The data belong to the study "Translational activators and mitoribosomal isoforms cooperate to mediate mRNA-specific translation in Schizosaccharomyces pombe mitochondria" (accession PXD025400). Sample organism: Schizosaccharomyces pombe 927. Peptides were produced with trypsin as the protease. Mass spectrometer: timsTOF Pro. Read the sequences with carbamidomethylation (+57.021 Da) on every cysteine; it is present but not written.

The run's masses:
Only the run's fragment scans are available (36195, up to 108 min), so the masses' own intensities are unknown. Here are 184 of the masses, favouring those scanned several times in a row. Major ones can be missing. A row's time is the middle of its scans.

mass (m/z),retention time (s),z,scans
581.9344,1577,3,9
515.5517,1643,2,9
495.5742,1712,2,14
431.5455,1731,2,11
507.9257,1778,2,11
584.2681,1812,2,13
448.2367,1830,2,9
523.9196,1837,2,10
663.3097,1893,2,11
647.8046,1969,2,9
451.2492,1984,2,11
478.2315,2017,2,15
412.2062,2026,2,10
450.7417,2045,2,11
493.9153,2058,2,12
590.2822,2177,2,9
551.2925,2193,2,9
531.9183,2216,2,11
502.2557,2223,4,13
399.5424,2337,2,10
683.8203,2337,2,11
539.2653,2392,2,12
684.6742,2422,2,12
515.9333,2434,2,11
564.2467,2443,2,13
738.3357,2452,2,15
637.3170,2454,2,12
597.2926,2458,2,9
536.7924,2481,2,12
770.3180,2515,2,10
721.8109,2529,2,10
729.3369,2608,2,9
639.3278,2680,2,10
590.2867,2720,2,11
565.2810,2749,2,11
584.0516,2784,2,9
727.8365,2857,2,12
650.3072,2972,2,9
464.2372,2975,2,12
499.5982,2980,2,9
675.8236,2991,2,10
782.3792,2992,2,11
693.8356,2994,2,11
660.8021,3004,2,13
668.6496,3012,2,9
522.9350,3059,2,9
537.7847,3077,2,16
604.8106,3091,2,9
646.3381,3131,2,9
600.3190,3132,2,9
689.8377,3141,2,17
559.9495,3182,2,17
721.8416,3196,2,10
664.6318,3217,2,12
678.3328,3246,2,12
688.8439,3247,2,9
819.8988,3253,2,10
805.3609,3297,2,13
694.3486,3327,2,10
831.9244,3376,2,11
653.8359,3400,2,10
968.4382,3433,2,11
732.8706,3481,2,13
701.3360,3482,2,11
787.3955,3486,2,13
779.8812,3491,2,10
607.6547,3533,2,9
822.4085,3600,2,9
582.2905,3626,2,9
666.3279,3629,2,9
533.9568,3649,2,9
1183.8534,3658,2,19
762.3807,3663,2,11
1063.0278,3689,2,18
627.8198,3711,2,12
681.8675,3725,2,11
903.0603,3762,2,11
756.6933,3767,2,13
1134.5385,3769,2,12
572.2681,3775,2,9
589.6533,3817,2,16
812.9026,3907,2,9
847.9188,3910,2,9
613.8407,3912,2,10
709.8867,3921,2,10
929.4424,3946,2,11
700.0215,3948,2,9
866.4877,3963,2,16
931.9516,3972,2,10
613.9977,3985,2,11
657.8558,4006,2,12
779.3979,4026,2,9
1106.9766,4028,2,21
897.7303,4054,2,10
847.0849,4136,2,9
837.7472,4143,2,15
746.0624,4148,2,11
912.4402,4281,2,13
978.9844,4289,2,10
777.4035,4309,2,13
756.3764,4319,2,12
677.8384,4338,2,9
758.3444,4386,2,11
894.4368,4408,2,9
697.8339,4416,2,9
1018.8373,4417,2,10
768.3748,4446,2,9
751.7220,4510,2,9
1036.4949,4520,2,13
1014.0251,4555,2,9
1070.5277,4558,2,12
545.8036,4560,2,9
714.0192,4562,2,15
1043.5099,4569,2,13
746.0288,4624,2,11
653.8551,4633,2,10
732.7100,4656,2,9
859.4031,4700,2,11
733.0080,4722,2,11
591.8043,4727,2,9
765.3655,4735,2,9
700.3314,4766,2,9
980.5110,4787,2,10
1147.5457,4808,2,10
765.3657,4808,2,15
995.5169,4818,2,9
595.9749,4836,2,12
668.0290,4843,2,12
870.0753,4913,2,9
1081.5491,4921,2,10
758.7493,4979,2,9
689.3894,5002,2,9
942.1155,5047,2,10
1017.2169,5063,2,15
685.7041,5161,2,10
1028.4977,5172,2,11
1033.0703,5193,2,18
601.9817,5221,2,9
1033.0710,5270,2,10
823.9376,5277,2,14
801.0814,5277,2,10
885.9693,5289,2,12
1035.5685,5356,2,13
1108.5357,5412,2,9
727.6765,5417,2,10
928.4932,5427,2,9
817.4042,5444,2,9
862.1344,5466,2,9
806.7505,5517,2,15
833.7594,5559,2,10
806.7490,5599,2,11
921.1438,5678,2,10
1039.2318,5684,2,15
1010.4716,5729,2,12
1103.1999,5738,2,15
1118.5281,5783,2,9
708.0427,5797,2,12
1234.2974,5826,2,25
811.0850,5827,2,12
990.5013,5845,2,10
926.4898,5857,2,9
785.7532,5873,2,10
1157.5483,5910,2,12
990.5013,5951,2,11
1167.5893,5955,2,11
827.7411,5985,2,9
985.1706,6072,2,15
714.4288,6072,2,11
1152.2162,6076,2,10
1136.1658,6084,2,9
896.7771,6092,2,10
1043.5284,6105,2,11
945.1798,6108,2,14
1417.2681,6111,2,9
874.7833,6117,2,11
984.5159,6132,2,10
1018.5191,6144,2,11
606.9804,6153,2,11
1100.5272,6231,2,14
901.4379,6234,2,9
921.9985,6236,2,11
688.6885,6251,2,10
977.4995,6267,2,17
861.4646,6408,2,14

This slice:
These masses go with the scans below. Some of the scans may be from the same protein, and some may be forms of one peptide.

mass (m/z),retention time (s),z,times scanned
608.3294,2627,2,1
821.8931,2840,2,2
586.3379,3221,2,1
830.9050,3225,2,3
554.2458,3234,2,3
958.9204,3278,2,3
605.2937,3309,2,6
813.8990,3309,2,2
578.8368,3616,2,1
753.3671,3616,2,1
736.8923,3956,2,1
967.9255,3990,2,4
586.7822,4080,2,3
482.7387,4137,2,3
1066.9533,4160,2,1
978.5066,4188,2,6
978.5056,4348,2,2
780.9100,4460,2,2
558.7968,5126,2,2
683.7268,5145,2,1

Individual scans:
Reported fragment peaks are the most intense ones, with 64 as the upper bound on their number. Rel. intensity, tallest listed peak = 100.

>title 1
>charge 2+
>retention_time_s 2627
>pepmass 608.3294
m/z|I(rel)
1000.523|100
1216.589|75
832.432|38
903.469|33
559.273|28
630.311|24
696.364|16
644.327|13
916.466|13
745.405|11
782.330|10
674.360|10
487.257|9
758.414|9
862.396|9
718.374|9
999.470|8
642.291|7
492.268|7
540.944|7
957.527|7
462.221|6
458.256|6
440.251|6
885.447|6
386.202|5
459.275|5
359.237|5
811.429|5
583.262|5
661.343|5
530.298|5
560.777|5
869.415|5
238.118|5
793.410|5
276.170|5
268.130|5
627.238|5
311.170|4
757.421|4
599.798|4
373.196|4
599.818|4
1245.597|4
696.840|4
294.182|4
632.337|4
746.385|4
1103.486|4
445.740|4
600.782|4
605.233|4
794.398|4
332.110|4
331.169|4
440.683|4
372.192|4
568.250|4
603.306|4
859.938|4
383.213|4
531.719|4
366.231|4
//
Fragment matches:
359.237	y3+
373.196	y6++
599.818	precursor-NH3++
642.291	internal PASAWE
674.360	y5+
745.405	y6+
832.432	y7+
885.447	y8-H2O+
903.469	y8+
1000.523	y9+
Assignment: SKPASAWEAIR
Reliability: 0.99

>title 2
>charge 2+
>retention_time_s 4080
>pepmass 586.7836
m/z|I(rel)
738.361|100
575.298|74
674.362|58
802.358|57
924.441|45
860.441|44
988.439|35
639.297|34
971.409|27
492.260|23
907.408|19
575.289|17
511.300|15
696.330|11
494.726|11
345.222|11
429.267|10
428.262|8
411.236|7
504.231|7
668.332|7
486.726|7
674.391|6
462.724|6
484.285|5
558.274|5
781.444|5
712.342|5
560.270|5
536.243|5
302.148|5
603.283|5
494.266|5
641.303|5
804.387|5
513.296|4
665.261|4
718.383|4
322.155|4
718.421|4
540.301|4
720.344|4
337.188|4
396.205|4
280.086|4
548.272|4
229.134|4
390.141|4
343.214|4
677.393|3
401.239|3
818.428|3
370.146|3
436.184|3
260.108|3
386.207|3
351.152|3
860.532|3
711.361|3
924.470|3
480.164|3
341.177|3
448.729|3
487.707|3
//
Fragment matches:
343.214	a3+
345.222	y3+
428.262	y4-CH4SO+
462.724	y7-CH4SO++
492.260	y4+
494.726	y7++
575.298	y5-CH4SO+
639.297	y5+
738.361	y6-CH4SO+
802.358	y6+
924.441	y7-CH4SO+
971.409	y7-NH3+
988.439	y7+
Assignment: ALWYM[+15.9949]M[+15.9949]LGR
Reliability: 0.99

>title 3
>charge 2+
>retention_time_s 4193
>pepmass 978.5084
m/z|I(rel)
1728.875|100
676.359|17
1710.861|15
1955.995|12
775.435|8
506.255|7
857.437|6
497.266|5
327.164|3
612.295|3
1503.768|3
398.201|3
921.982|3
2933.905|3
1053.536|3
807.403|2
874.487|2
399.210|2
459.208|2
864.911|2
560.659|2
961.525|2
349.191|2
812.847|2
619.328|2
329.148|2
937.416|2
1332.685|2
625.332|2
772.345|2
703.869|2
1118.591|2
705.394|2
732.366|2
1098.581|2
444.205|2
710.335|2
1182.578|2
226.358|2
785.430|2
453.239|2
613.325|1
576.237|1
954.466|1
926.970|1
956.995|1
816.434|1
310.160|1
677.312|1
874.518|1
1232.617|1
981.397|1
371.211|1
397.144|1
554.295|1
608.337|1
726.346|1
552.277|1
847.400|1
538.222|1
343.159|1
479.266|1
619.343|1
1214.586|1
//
Fragment matches:
327.164	internal PQT
453.239	b4+
506.255	y4+
554.295	b5+
619.343	y5+
625.332	b6+
676.359	y6+
775.435	y7+
807.403	y15-H2O++
874.487	y8+
937.416	b9-NH3+
954.466	b9+
1214.586	y11-H2O+
1232.617	y11+
1503.768	y14+
1710.861	y16-H2O+
1728.875	y16+
Assignment: NIPQTAVDDQVVGLETTR
Reliability: 0.99

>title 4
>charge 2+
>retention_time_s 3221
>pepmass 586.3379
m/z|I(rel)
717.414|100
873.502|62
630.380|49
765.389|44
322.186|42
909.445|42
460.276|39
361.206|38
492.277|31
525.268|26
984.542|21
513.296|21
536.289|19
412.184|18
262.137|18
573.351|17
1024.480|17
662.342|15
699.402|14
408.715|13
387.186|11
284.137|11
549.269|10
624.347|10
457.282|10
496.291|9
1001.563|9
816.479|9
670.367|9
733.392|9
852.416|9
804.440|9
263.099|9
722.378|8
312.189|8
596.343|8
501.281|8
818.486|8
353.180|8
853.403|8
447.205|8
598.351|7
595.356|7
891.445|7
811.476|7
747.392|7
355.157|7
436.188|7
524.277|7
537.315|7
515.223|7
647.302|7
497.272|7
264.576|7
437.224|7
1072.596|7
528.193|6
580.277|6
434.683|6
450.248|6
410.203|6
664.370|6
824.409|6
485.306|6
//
Fragment matches:
262.137	y2+
361.206	y3+
460.276	y4+
492.277	y10-H2O++
501.281	y10++
524.277	b6-H2O+
525.268	b6-NH3+
573.351	y5+
630.380	y6+
699.402	y7-H2O+
717.414	y7+
811.476	b9+
816.479	y8+
873.502	y9+
984.542	y10-NH3+
1001.563	y10+
1072.596	y11+
Assignment: VAQGVSGLVVDK
Reliability: 0.99

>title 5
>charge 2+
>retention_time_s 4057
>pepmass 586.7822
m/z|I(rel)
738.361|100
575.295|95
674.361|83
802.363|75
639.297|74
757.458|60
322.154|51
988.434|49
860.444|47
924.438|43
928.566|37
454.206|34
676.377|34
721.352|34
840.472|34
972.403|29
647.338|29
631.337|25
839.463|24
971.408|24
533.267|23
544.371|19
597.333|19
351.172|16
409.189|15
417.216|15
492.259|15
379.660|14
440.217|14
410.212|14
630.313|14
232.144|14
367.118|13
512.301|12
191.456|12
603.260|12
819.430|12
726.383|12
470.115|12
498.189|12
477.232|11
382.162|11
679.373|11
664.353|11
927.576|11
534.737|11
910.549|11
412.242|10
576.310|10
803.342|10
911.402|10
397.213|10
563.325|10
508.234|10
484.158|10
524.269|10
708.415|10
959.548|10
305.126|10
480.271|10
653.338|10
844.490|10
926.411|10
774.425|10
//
Same precursor as scan 2 and at about the same time. Recurring here: that scan's y4+, y5+, y6+ and y7+.
Fragment matches:
232.144	y2+
492.259	y4+
575.295	y5-CH4SO+
639.297	y5+
738.361	y6-CH4SO+
802.363	y6+
924.438	y7-CH4SO+
971.408	y7-NH3+
988.434	y7+
Assignment: ALWYM[+15.9949]M[+15.9949]LGR
Reliability: 0.99

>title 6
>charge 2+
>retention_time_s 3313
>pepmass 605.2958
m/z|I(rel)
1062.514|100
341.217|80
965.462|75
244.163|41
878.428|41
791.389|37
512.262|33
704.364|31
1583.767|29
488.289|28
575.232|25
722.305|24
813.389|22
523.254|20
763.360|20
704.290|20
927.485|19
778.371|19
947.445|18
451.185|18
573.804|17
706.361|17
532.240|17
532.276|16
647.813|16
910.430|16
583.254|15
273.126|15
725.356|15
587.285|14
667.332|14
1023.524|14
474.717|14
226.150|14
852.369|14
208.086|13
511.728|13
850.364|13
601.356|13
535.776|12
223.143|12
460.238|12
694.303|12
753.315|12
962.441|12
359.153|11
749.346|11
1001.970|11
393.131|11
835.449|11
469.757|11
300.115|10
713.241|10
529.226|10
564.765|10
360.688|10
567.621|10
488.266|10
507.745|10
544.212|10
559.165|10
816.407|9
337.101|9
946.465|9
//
Fragment matches:
244.163	y2+
341.217	y3+
451.185	internal SSEF
474.717	y9-NH3++
488.289	y4+
575.232	internal PSSSSE
694.303	a7+
704.290	b7-H2O+
704.364	y6+
722.305	b7+
791.389	y7+
878.428	y8+
947.445	y9-H2O+
965.462	y9+
1062.514	y10+
Assignment: FPSSSSEFPPK
Reliability: 0.99

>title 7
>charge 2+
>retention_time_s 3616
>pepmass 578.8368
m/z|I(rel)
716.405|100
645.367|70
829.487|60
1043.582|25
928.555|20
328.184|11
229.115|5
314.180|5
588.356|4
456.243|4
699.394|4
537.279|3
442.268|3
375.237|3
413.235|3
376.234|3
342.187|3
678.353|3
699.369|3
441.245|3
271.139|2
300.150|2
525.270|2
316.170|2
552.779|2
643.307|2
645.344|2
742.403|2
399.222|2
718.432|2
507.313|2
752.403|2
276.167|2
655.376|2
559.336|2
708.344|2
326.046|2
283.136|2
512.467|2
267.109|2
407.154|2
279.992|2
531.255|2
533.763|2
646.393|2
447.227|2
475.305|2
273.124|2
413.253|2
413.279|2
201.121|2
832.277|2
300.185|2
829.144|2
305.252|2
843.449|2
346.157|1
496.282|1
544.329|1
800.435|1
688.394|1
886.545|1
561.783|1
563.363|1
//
Fragment matches:
201.121	a2+
229.115	b2+
271.139	internal GNV
276.167	y2+
314.180	y6-H2O++
328.184	b3+
375.237	y3+
399.222	internal DVIA
588.356	y5+
645.367	y6+
699.369	y7-NH3+
716.405	y7+
829.487	y8+
928.555	y9+
1043.582	y10+
Assignment: IDVIAGNVVTR
Reliability: 0.99

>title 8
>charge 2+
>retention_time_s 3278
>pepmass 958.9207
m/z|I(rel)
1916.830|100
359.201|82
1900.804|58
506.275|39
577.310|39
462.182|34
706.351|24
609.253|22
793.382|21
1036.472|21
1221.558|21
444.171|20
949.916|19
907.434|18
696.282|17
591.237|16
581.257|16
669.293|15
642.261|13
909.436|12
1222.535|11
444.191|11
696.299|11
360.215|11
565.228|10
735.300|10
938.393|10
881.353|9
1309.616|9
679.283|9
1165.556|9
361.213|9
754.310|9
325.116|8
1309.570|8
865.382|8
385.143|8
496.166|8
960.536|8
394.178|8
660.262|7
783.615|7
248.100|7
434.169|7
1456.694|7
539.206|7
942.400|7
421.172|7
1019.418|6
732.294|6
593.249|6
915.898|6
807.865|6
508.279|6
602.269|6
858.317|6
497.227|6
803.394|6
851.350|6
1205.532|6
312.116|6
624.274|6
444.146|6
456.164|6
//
Fragment matches:
359.201	y3+
421.172	internal DSAF
444.171	b5-H2O+
462.182	b5+
506.275	y4+
577.310	y5+
581.257	a6+
591.237	b6-H2O+
602.269	y11-H2O++
609.253	b6+
696.282	b7+
706.351	y6+
735.300	b8-H2O+
793.382	y7+
881.353	b9+
907.434	y8+
949.916	precursor-H2O++
1036.472	y9+
1221.558	y11+
1916.830	precursor+
Assignment: STDSAFSGQENSEAFPSR
Reliability: 0.99

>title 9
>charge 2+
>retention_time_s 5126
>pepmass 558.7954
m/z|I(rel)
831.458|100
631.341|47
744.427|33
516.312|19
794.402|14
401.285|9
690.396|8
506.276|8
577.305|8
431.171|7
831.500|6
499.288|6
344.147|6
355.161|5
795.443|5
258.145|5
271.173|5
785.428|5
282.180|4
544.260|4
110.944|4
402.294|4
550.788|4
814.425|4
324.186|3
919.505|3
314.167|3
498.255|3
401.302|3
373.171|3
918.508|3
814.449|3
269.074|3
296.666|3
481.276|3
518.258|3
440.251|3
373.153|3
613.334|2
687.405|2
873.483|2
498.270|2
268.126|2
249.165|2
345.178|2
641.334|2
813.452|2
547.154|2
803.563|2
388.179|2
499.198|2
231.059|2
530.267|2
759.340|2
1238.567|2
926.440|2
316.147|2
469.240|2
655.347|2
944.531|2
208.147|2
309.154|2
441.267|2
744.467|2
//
Fragment matches:
231.059	internal DD
258.145	a3+
268.126	b3-H2O+
271.173	y2-NH3+
316.147	internal SID
344.147	internal IDD
345.178	a4+
355.161	b4-H2O+
373.171	b4+
401.285	y3+
499.288	y4-NH3+
516.312	y4+
613.334	y5-H2O+
631.341	y5+
744.427	y6+
813.452	y7-H2O+
814.425	y7-NH3+
831.458	y7+
944.531	y8+
Assignment: DGLSIDDLIR
Reliability: 0.99

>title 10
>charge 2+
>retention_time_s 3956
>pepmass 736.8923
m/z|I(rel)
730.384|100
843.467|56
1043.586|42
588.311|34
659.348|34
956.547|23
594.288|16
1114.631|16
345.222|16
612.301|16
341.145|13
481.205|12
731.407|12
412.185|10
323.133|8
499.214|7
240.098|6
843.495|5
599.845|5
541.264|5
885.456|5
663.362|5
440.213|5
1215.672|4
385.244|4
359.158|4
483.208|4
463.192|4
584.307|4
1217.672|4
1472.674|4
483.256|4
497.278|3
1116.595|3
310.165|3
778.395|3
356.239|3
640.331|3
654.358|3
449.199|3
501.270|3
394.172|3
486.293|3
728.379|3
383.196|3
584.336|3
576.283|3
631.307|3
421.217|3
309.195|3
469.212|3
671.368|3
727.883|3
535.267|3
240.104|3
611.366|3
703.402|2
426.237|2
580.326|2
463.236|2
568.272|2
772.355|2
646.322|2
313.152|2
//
Fragment matches:
240.098	b2-H2O+
341.145	b3-H2O+
345.222	y3+
359.158	b3+
385.244	internal ASLI
412.185	b4-H2O+
499.214	b5-H2O+
588.311	y6+
612.301	b6-H2O+
659.348	y7+
663.362	y14-H2O++
727.883	precursor-H2O++
728.379	precursor-NH3++
730.384	y8+
843.467	y9+
885.456	b9+
956.547	y10+
1043.586	y11+
1114.631	y12+
1215.672	y13+
Assignment: EQTASLIAAGADGLR
Reliability: 0.99

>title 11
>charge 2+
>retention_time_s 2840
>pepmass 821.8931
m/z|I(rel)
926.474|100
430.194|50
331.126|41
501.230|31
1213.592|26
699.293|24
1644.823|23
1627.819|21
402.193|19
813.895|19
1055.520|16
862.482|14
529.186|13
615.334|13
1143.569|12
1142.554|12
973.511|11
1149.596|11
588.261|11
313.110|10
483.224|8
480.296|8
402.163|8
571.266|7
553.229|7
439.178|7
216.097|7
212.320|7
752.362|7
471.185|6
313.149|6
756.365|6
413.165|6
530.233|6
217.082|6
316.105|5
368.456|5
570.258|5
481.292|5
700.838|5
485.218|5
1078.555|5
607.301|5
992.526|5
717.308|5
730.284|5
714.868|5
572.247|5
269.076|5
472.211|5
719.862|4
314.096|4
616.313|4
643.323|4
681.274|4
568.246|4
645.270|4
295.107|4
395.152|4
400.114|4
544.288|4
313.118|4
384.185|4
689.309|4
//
Fragment matches:
216.097	b2+
217.082	internal TD
313.110	b3-H2O+
314.096	b3-NH3+
331.126	b3+
413.165	b4-NH3+
430.194	b4+
480.296	y4-CH4SO+
483.224	b5-H2O+
501.230	b5+
544.288	y4+
570.258	b6-H2O+
588.261	b6+
607.301	y11++
615.334	y5+
689.309	a7+
699.293	b7-H2O+
717.308	b7+
756.365	y14-NH3++
862.482	y8-CH4SO+
926.474	y8+
1055.520	y9+
1078.555	y10-CH4SO+
1142.554	y10+
1149.596	y11-CH4SO+
1213.592	y11+
Assignment: NTDVASEPDVAM[+15.9949]LHK
Reliability: 0.98

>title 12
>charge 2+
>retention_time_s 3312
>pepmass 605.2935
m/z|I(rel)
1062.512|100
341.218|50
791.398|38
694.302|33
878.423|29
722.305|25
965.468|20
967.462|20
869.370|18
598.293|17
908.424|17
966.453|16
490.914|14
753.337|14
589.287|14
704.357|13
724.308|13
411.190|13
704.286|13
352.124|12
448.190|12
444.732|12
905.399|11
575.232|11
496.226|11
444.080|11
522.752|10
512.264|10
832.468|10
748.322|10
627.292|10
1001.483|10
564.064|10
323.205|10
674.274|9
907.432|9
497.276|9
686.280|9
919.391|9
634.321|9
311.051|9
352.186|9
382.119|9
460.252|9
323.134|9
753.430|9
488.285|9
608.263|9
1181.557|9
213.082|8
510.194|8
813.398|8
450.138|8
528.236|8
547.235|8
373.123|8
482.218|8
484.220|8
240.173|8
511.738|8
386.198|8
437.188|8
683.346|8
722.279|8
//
The same precursor as scan 6 and at about the same time. Shared peaks include scan 6's b7+, y3+, y4+, y6+, y7+, y8+, y9+ and y10+.
Fragment matches:
341.218	y3+
488.285	y4+
522.752	y10-H2O++
575.232	internal PSSSSE
694.302	a7+
704.286	b7-H2O+
704.357	y6+
722.305	b7+
791.398	y7+
869.370	b8+
878.423	y8+
965.468	y9+
1062.512	y10+
Assignment: FPSSSSEFPPK
Reliability: 0.99

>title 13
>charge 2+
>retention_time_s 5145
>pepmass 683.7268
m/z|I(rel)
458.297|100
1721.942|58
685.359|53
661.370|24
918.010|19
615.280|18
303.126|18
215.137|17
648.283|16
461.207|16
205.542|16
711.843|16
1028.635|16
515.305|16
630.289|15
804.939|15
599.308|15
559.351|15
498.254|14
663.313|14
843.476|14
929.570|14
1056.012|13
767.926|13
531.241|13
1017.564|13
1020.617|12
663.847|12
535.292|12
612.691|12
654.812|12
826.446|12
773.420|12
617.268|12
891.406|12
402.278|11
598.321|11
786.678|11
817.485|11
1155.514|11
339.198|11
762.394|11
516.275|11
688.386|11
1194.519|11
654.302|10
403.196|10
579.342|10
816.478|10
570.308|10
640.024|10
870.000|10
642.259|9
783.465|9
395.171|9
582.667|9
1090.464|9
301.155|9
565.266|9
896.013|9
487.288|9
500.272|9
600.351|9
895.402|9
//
Fragment matches: nothing assigned
Assignment: unidentified

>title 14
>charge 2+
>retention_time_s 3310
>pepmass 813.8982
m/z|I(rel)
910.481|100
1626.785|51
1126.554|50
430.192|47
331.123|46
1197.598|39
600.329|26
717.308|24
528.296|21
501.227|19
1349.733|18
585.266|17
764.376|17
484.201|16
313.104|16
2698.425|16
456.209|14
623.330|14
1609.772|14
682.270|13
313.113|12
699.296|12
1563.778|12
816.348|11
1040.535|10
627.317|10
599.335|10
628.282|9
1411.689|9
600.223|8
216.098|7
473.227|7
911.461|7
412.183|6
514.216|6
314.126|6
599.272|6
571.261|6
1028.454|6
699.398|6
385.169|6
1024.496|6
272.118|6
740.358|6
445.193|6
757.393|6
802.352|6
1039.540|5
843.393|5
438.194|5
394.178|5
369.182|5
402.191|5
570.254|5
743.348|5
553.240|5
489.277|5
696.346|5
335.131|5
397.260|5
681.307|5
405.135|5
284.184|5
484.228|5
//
Compared with scan 11, the neutral mass is about 15.99 Da lighter. Recurring here: scan 11's b2+, b3+, b4+, b5+ and b7+. Moved by the same mass: scan 11's y4+ to 528.296, y5+ to 599.335, y8+ to 910.481, y9+ to 1039.540, y10+ to 1126.554.
Fragment matches:
216.098	b2+
313.113	b3-H2O+
331.123	b3+
397.260	y3+
412.183	b4-H2O+
430.192	b4+
484.201	b5-NH3+
501.227	b5+
528.296	y4+
570.254	b6-H2O+
599.335	y5+
627.317	internal PDVAML
699.296	b7-H2O+
717.308	b7+
910.481	y8+
1028.454	b10+
1039.540	y9+
1126.554	y10+
1197.598	y11+
1411.689	y13+
1626.785	precursor+
Assignment: NTDVASEPDVAMLHK
Reliability: 0.99

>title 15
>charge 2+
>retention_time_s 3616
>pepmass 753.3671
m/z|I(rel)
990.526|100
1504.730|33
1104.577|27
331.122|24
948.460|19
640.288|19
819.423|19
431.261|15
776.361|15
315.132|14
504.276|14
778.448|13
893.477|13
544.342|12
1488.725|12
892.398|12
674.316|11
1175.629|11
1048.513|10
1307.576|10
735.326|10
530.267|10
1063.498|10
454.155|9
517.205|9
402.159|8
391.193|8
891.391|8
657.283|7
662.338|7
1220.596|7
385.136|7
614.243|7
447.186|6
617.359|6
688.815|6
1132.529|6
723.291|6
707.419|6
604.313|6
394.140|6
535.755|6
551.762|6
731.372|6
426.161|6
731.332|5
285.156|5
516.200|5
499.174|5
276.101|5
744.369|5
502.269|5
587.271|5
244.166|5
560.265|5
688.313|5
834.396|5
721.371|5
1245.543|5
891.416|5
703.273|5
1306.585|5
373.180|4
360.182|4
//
Fragment matches:
285.156	internal ING
315.132	internal NEA
331.122	b3+
385.136	b4-NH3+
402.159	b4+
431.261	y4+
447.186	internal PDAY
499.174	b5-NH3+
516.200	b5+
544.342	y5+
674.316	internal PDAYIN
707.419	y6+
744.369	precursor-H2O++
778.448	y7+
893.477	y8+
990.526	y9+
1104.577	y10+
1175.629	y11+
Assignment: SNEANPDAYINGIK
Reliability: 0.99
Probably co-isolated: SIDQDESDILSER/2 at m/z 753.85, with y3+ 391.193, y4+ 504.276, y5+ 617.359, y7+ 819.423, y8+ 948.460, y9+ 1063.498, y11+ 1306.585

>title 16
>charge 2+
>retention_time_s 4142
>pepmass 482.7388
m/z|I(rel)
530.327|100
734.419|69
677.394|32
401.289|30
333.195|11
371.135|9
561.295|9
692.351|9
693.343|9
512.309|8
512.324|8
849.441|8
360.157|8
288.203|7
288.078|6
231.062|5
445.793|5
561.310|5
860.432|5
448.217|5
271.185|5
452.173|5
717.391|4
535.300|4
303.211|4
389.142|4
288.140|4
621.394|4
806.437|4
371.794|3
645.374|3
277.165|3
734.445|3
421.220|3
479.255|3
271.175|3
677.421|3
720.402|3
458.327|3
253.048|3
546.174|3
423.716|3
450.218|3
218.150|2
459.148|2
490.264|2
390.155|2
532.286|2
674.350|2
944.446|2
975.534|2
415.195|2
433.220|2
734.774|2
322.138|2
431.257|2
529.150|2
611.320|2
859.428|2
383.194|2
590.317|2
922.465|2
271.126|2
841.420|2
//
Fragment matches:
231.062	b2+
271.175	y2-NH3+
288.078	b3+
288.203	y2+
401.289	y3+
512.324	y4-H2O+
530.327	y4+
546.174	b5-H2O+
677.394	y5+
717.391	y6-NH3+
734.419	y6+
849.441	y7+
Assignment: DDGFEILR
Reliability: 0.99

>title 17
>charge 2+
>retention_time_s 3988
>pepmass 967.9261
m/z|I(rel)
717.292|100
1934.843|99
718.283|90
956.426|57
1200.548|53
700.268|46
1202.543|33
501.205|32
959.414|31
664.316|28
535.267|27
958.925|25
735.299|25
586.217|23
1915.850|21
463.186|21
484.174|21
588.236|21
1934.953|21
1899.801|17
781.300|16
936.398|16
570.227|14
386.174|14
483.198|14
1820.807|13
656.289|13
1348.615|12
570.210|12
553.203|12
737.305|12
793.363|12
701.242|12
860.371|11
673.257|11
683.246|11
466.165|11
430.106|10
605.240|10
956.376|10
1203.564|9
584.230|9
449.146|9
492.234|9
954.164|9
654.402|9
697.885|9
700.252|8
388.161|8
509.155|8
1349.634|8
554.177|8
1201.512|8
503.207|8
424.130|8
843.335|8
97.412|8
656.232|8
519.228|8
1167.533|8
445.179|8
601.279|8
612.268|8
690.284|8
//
Fragment matches:
483.198	b5-H2O+
484.174	b5-NH3+
501.205	b5+
535.267	y5+
570.227	b6-H2O+
588.236	b6+
664.316	y6+
717.292	b7-H2O+
718.283	b7-NH3+
735.299	b7+
781.300	internal PFYEED
793.363	y7+
860.371	y15++
956.426	y8+
958.925	precursor-H2O++
959.414	precursor-NH3++
1200.548	y10+
1820.807	y16+
1934.843	precursor+
Assignment: NTGNNSFPFYEEDSSVK
Reliability: 0.99

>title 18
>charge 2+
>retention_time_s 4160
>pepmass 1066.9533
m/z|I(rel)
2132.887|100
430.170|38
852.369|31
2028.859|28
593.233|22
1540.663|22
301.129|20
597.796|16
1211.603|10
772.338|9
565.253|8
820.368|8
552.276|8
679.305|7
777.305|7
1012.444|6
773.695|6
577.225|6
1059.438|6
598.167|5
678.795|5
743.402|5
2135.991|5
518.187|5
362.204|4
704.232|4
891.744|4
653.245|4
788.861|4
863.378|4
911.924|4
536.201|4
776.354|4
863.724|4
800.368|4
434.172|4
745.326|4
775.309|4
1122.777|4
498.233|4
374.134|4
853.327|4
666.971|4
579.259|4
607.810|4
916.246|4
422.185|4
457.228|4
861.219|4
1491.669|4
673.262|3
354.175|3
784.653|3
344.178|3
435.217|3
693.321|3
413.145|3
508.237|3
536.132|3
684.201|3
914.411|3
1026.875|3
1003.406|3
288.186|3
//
Fragment matches:
301.129	b2+
344.178	y2-NH3+
354.175	internal PQQ
413.145	b3-NH3+
430.170	b3+
508.237	y3+
579.259	y4+
593.233	b4+
673.262	b5-NH3+
678.795	y10++
693.321	y5+
777.305	b6+
820.368	y13-CH4SO++
852.369	y13++
1003.406	y7+
1540.663	y12+
2132.887	precursor+
Assignment: NWEYPSPQQM[+15.9949]YNAM[+15.9949]WR
Reliability: 0.99

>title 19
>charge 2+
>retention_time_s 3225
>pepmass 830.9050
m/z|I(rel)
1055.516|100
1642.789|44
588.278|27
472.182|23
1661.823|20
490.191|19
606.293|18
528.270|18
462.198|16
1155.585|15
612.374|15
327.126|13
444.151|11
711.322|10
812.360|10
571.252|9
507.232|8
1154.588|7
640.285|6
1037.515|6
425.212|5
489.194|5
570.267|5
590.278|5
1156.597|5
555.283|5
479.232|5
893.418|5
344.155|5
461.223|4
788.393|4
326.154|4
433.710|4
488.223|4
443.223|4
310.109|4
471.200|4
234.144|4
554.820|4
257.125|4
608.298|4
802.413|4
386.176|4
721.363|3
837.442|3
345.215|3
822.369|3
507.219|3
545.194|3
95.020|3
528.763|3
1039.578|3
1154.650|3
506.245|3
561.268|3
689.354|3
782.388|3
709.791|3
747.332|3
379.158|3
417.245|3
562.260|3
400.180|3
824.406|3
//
Fragment matches:
257.125	b2+
327.126	b3-NH3+
344.155	b3+
345.215	y3+
490.191	b4-NH3+
507.219	b4+
528.270	y10++
588.278	b5-H2O+
606.293	b5+
612.374	y6+
1037.515	y10-H2O+
1055.516	y10+
1154.588	y11+
Assignment: QQSYVPEGCPVATPK
Reliability: 0.90

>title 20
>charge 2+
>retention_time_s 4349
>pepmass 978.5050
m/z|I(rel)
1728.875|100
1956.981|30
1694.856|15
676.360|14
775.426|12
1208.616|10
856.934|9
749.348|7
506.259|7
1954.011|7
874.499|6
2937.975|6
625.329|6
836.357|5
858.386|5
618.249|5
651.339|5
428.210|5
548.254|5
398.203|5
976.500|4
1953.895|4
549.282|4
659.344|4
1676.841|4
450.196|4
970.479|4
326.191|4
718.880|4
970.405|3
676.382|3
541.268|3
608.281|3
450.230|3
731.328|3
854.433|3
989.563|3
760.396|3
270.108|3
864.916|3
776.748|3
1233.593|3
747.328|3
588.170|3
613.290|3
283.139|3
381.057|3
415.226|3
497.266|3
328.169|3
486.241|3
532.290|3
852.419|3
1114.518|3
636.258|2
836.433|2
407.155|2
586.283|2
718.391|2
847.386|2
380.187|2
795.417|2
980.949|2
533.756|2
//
Same precursor as scan 3, but 3 min later. Recurring here: scan 3's b6+, y4+, y6+, y7+, y8+ and y16+.
Fragment matches:
398.203	internal PQTA
506.259	y4+
625.329	b6+
676.360	y6+
775.426	y7+
874.499	y8+
1728.875	y16+
Assignment: NIPQTAVDDQVVGLETTR
Reliability: 0.90

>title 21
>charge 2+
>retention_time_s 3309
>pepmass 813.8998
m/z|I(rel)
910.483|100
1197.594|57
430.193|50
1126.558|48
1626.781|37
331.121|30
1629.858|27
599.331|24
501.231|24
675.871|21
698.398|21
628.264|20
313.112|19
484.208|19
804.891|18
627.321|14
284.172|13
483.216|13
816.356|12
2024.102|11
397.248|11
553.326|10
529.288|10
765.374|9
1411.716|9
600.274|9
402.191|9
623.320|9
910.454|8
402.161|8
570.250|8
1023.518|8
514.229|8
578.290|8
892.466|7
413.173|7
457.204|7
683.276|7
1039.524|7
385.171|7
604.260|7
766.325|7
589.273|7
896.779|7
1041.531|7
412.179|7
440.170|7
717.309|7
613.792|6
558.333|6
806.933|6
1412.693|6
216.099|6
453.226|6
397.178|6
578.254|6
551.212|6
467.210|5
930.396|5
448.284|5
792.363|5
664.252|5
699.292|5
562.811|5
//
Same precursor as scan 14 and at about the same time. Shared peaks include scan 14's b5+, b7+, y5+, y8+, y9+, y10+, y11+ and y13+.
Fragment matches:
216.099	b2+
284.172	y2+
313.112	b3-H2O+
331.121	b3+
385.171	internal ASEP
397.248	y3+
412.179	b4-H2O+
413.173	b4-NH3+
430.193	b4+
453.226	internal AMLH
483.216	b5-H2O+
484.208	b5-NH3+
501.231	b5+
570.250	b6-H2O+
599.331	y5+
627.321	internal PDVAML
698.398	y6+
699.292	b7-H2O+
717.309	b7+
804.891	precursor-H2O++
892.466	y8-H2O+
910.483	y8+
1039.524	y9+
1126.558	y10+
1197.594	y11+
1411.716	y13+
1626.781	precursor+
Assignment: NTDVASEPDVAMLHK
Reliability: 0.99

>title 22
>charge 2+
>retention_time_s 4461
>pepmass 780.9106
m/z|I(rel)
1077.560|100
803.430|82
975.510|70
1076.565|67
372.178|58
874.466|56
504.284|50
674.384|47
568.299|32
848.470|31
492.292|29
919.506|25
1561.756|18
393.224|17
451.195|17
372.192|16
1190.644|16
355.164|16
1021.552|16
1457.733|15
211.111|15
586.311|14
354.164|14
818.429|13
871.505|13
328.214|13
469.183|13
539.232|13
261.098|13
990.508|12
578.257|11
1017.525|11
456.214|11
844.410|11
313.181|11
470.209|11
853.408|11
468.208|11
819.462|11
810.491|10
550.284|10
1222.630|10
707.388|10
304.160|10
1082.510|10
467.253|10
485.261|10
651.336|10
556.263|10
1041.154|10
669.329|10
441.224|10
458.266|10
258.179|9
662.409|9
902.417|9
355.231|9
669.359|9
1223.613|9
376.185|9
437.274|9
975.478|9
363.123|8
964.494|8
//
Fragment matches:
304.160	y2+
354.164	b3-H2O+
372.178	b3+
467.253	b4-H2O+
485.261	b4+
504.284	y4+
568.299	b5-H2O+
586.311	b5+
674.384	y6+
707.388	y13-H2O++
803.430	y7+
874.466	y8+
975.510	y9+
1076.565	y10+
Assignment: EELITTAEGISLER
Reliability: 0.99

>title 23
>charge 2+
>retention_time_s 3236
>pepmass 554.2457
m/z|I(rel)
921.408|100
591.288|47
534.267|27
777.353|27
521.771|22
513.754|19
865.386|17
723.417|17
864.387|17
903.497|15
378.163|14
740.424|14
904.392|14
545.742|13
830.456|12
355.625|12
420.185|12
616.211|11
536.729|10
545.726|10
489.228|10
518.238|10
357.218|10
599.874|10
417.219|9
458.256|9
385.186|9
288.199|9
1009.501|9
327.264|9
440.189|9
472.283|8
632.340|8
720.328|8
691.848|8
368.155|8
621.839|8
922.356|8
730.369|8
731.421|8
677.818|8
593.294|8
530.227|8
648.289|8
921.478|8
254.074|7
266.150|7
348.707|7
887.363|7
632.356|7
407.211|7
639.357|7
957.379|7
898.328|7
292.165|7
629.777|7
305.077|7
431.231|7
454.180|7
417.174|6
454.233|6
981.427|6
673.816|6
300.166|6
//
Fragment matches:
417.174	internal GPFD
420.185	y3-NH3+
534.267	y4+
545.726	precursor-NH3++
591.288	y5+
720.328	y6+
777.353	y7+
864.387	y8+
865.386	y8+ isotope
921.408	y9+
Assignment: WGSGEGPFDR
Reliability: 0.99

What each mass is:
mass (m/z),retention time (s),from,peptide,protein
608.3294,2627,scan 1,SKPASAWEAIR,SPBC19G7.18c
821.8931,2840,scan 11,NTDVASEPDVAM[+15.9949]LHK,SPBC26H8.12
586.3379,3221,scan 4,VAQGVSGLVVDK,gua1
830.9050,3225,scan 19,QQSYVPEGCPVATPK,SPBC26H8.12
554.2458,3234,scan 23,WGSGEGPFDR,SPBC26H8.12
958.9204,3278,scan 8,STDSAFSGQENSEAFPSR,SPBC19G7.18c
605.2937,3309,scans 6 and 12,FPSSSSEFPPK,SPBC19G7.18c
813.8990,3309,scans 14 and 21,NTDVASEPDVAMLHK,SPBC26H8.12
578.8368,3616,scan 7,IDVIAGNVVTR,gua1
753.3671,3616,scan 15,SNEANPDAYINGIK,SPBC26H8.12
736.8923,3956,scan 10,EQTASLIAAGADGLR,gua1
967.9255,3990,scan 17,NTGNNSFPFYEEDSSVK,SPBC19G7.18c
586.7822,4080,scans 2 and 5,ALWYM[+15.9949]M[+15.9949]LGR,SPBC26H8.12
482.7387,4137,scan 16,DDGFEILR,SPBC19G7.18c
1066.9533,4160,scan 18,NWEYPSPQQM[+15.9949]YNAM[+15.9949]WR,SPBC26H8.12
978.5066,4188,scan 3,NIPQTAVDDQVVGLETTR,SPBC26H8.12
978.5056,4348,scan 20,NIPQTAVDDQVVGLETTR,SPBC26H8.12
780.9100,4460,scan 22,EELITTAEGISLER,gua1
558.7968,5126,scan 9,DGLSIDDLIR,gua1
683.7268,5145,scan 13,unassigned,-

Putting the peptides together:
- Scans 1, 6, 8, 12, 16 and 17: 5 peptides of Uncharacterized protein C19G7.18c (SPBC19G7.18c, Q7Z995). These scans cover residues 91-98, 116-126, 171-181 and 186-220 of its 252 residues.
- Scans 2, 3, 5, 11, 14, 15, 18, 19, 20, 21 and 23: 7 peptides of Putative holocytochrome-c synthase (SPBC26H8.12, O74794). These scans cover residues 26-39, 55-69, 148-162, 191-208, 220-235, 292-300 and 306-315 of its 377 residues.
- Scans 4, 7, 9, 10 and 22: 5 peptides of Inosine-5'-monophosphate dehydrogenase (gua1, O14344). These scans cover residues 21-30, 188-201, 303-328 and 449-460 of its 524 residues.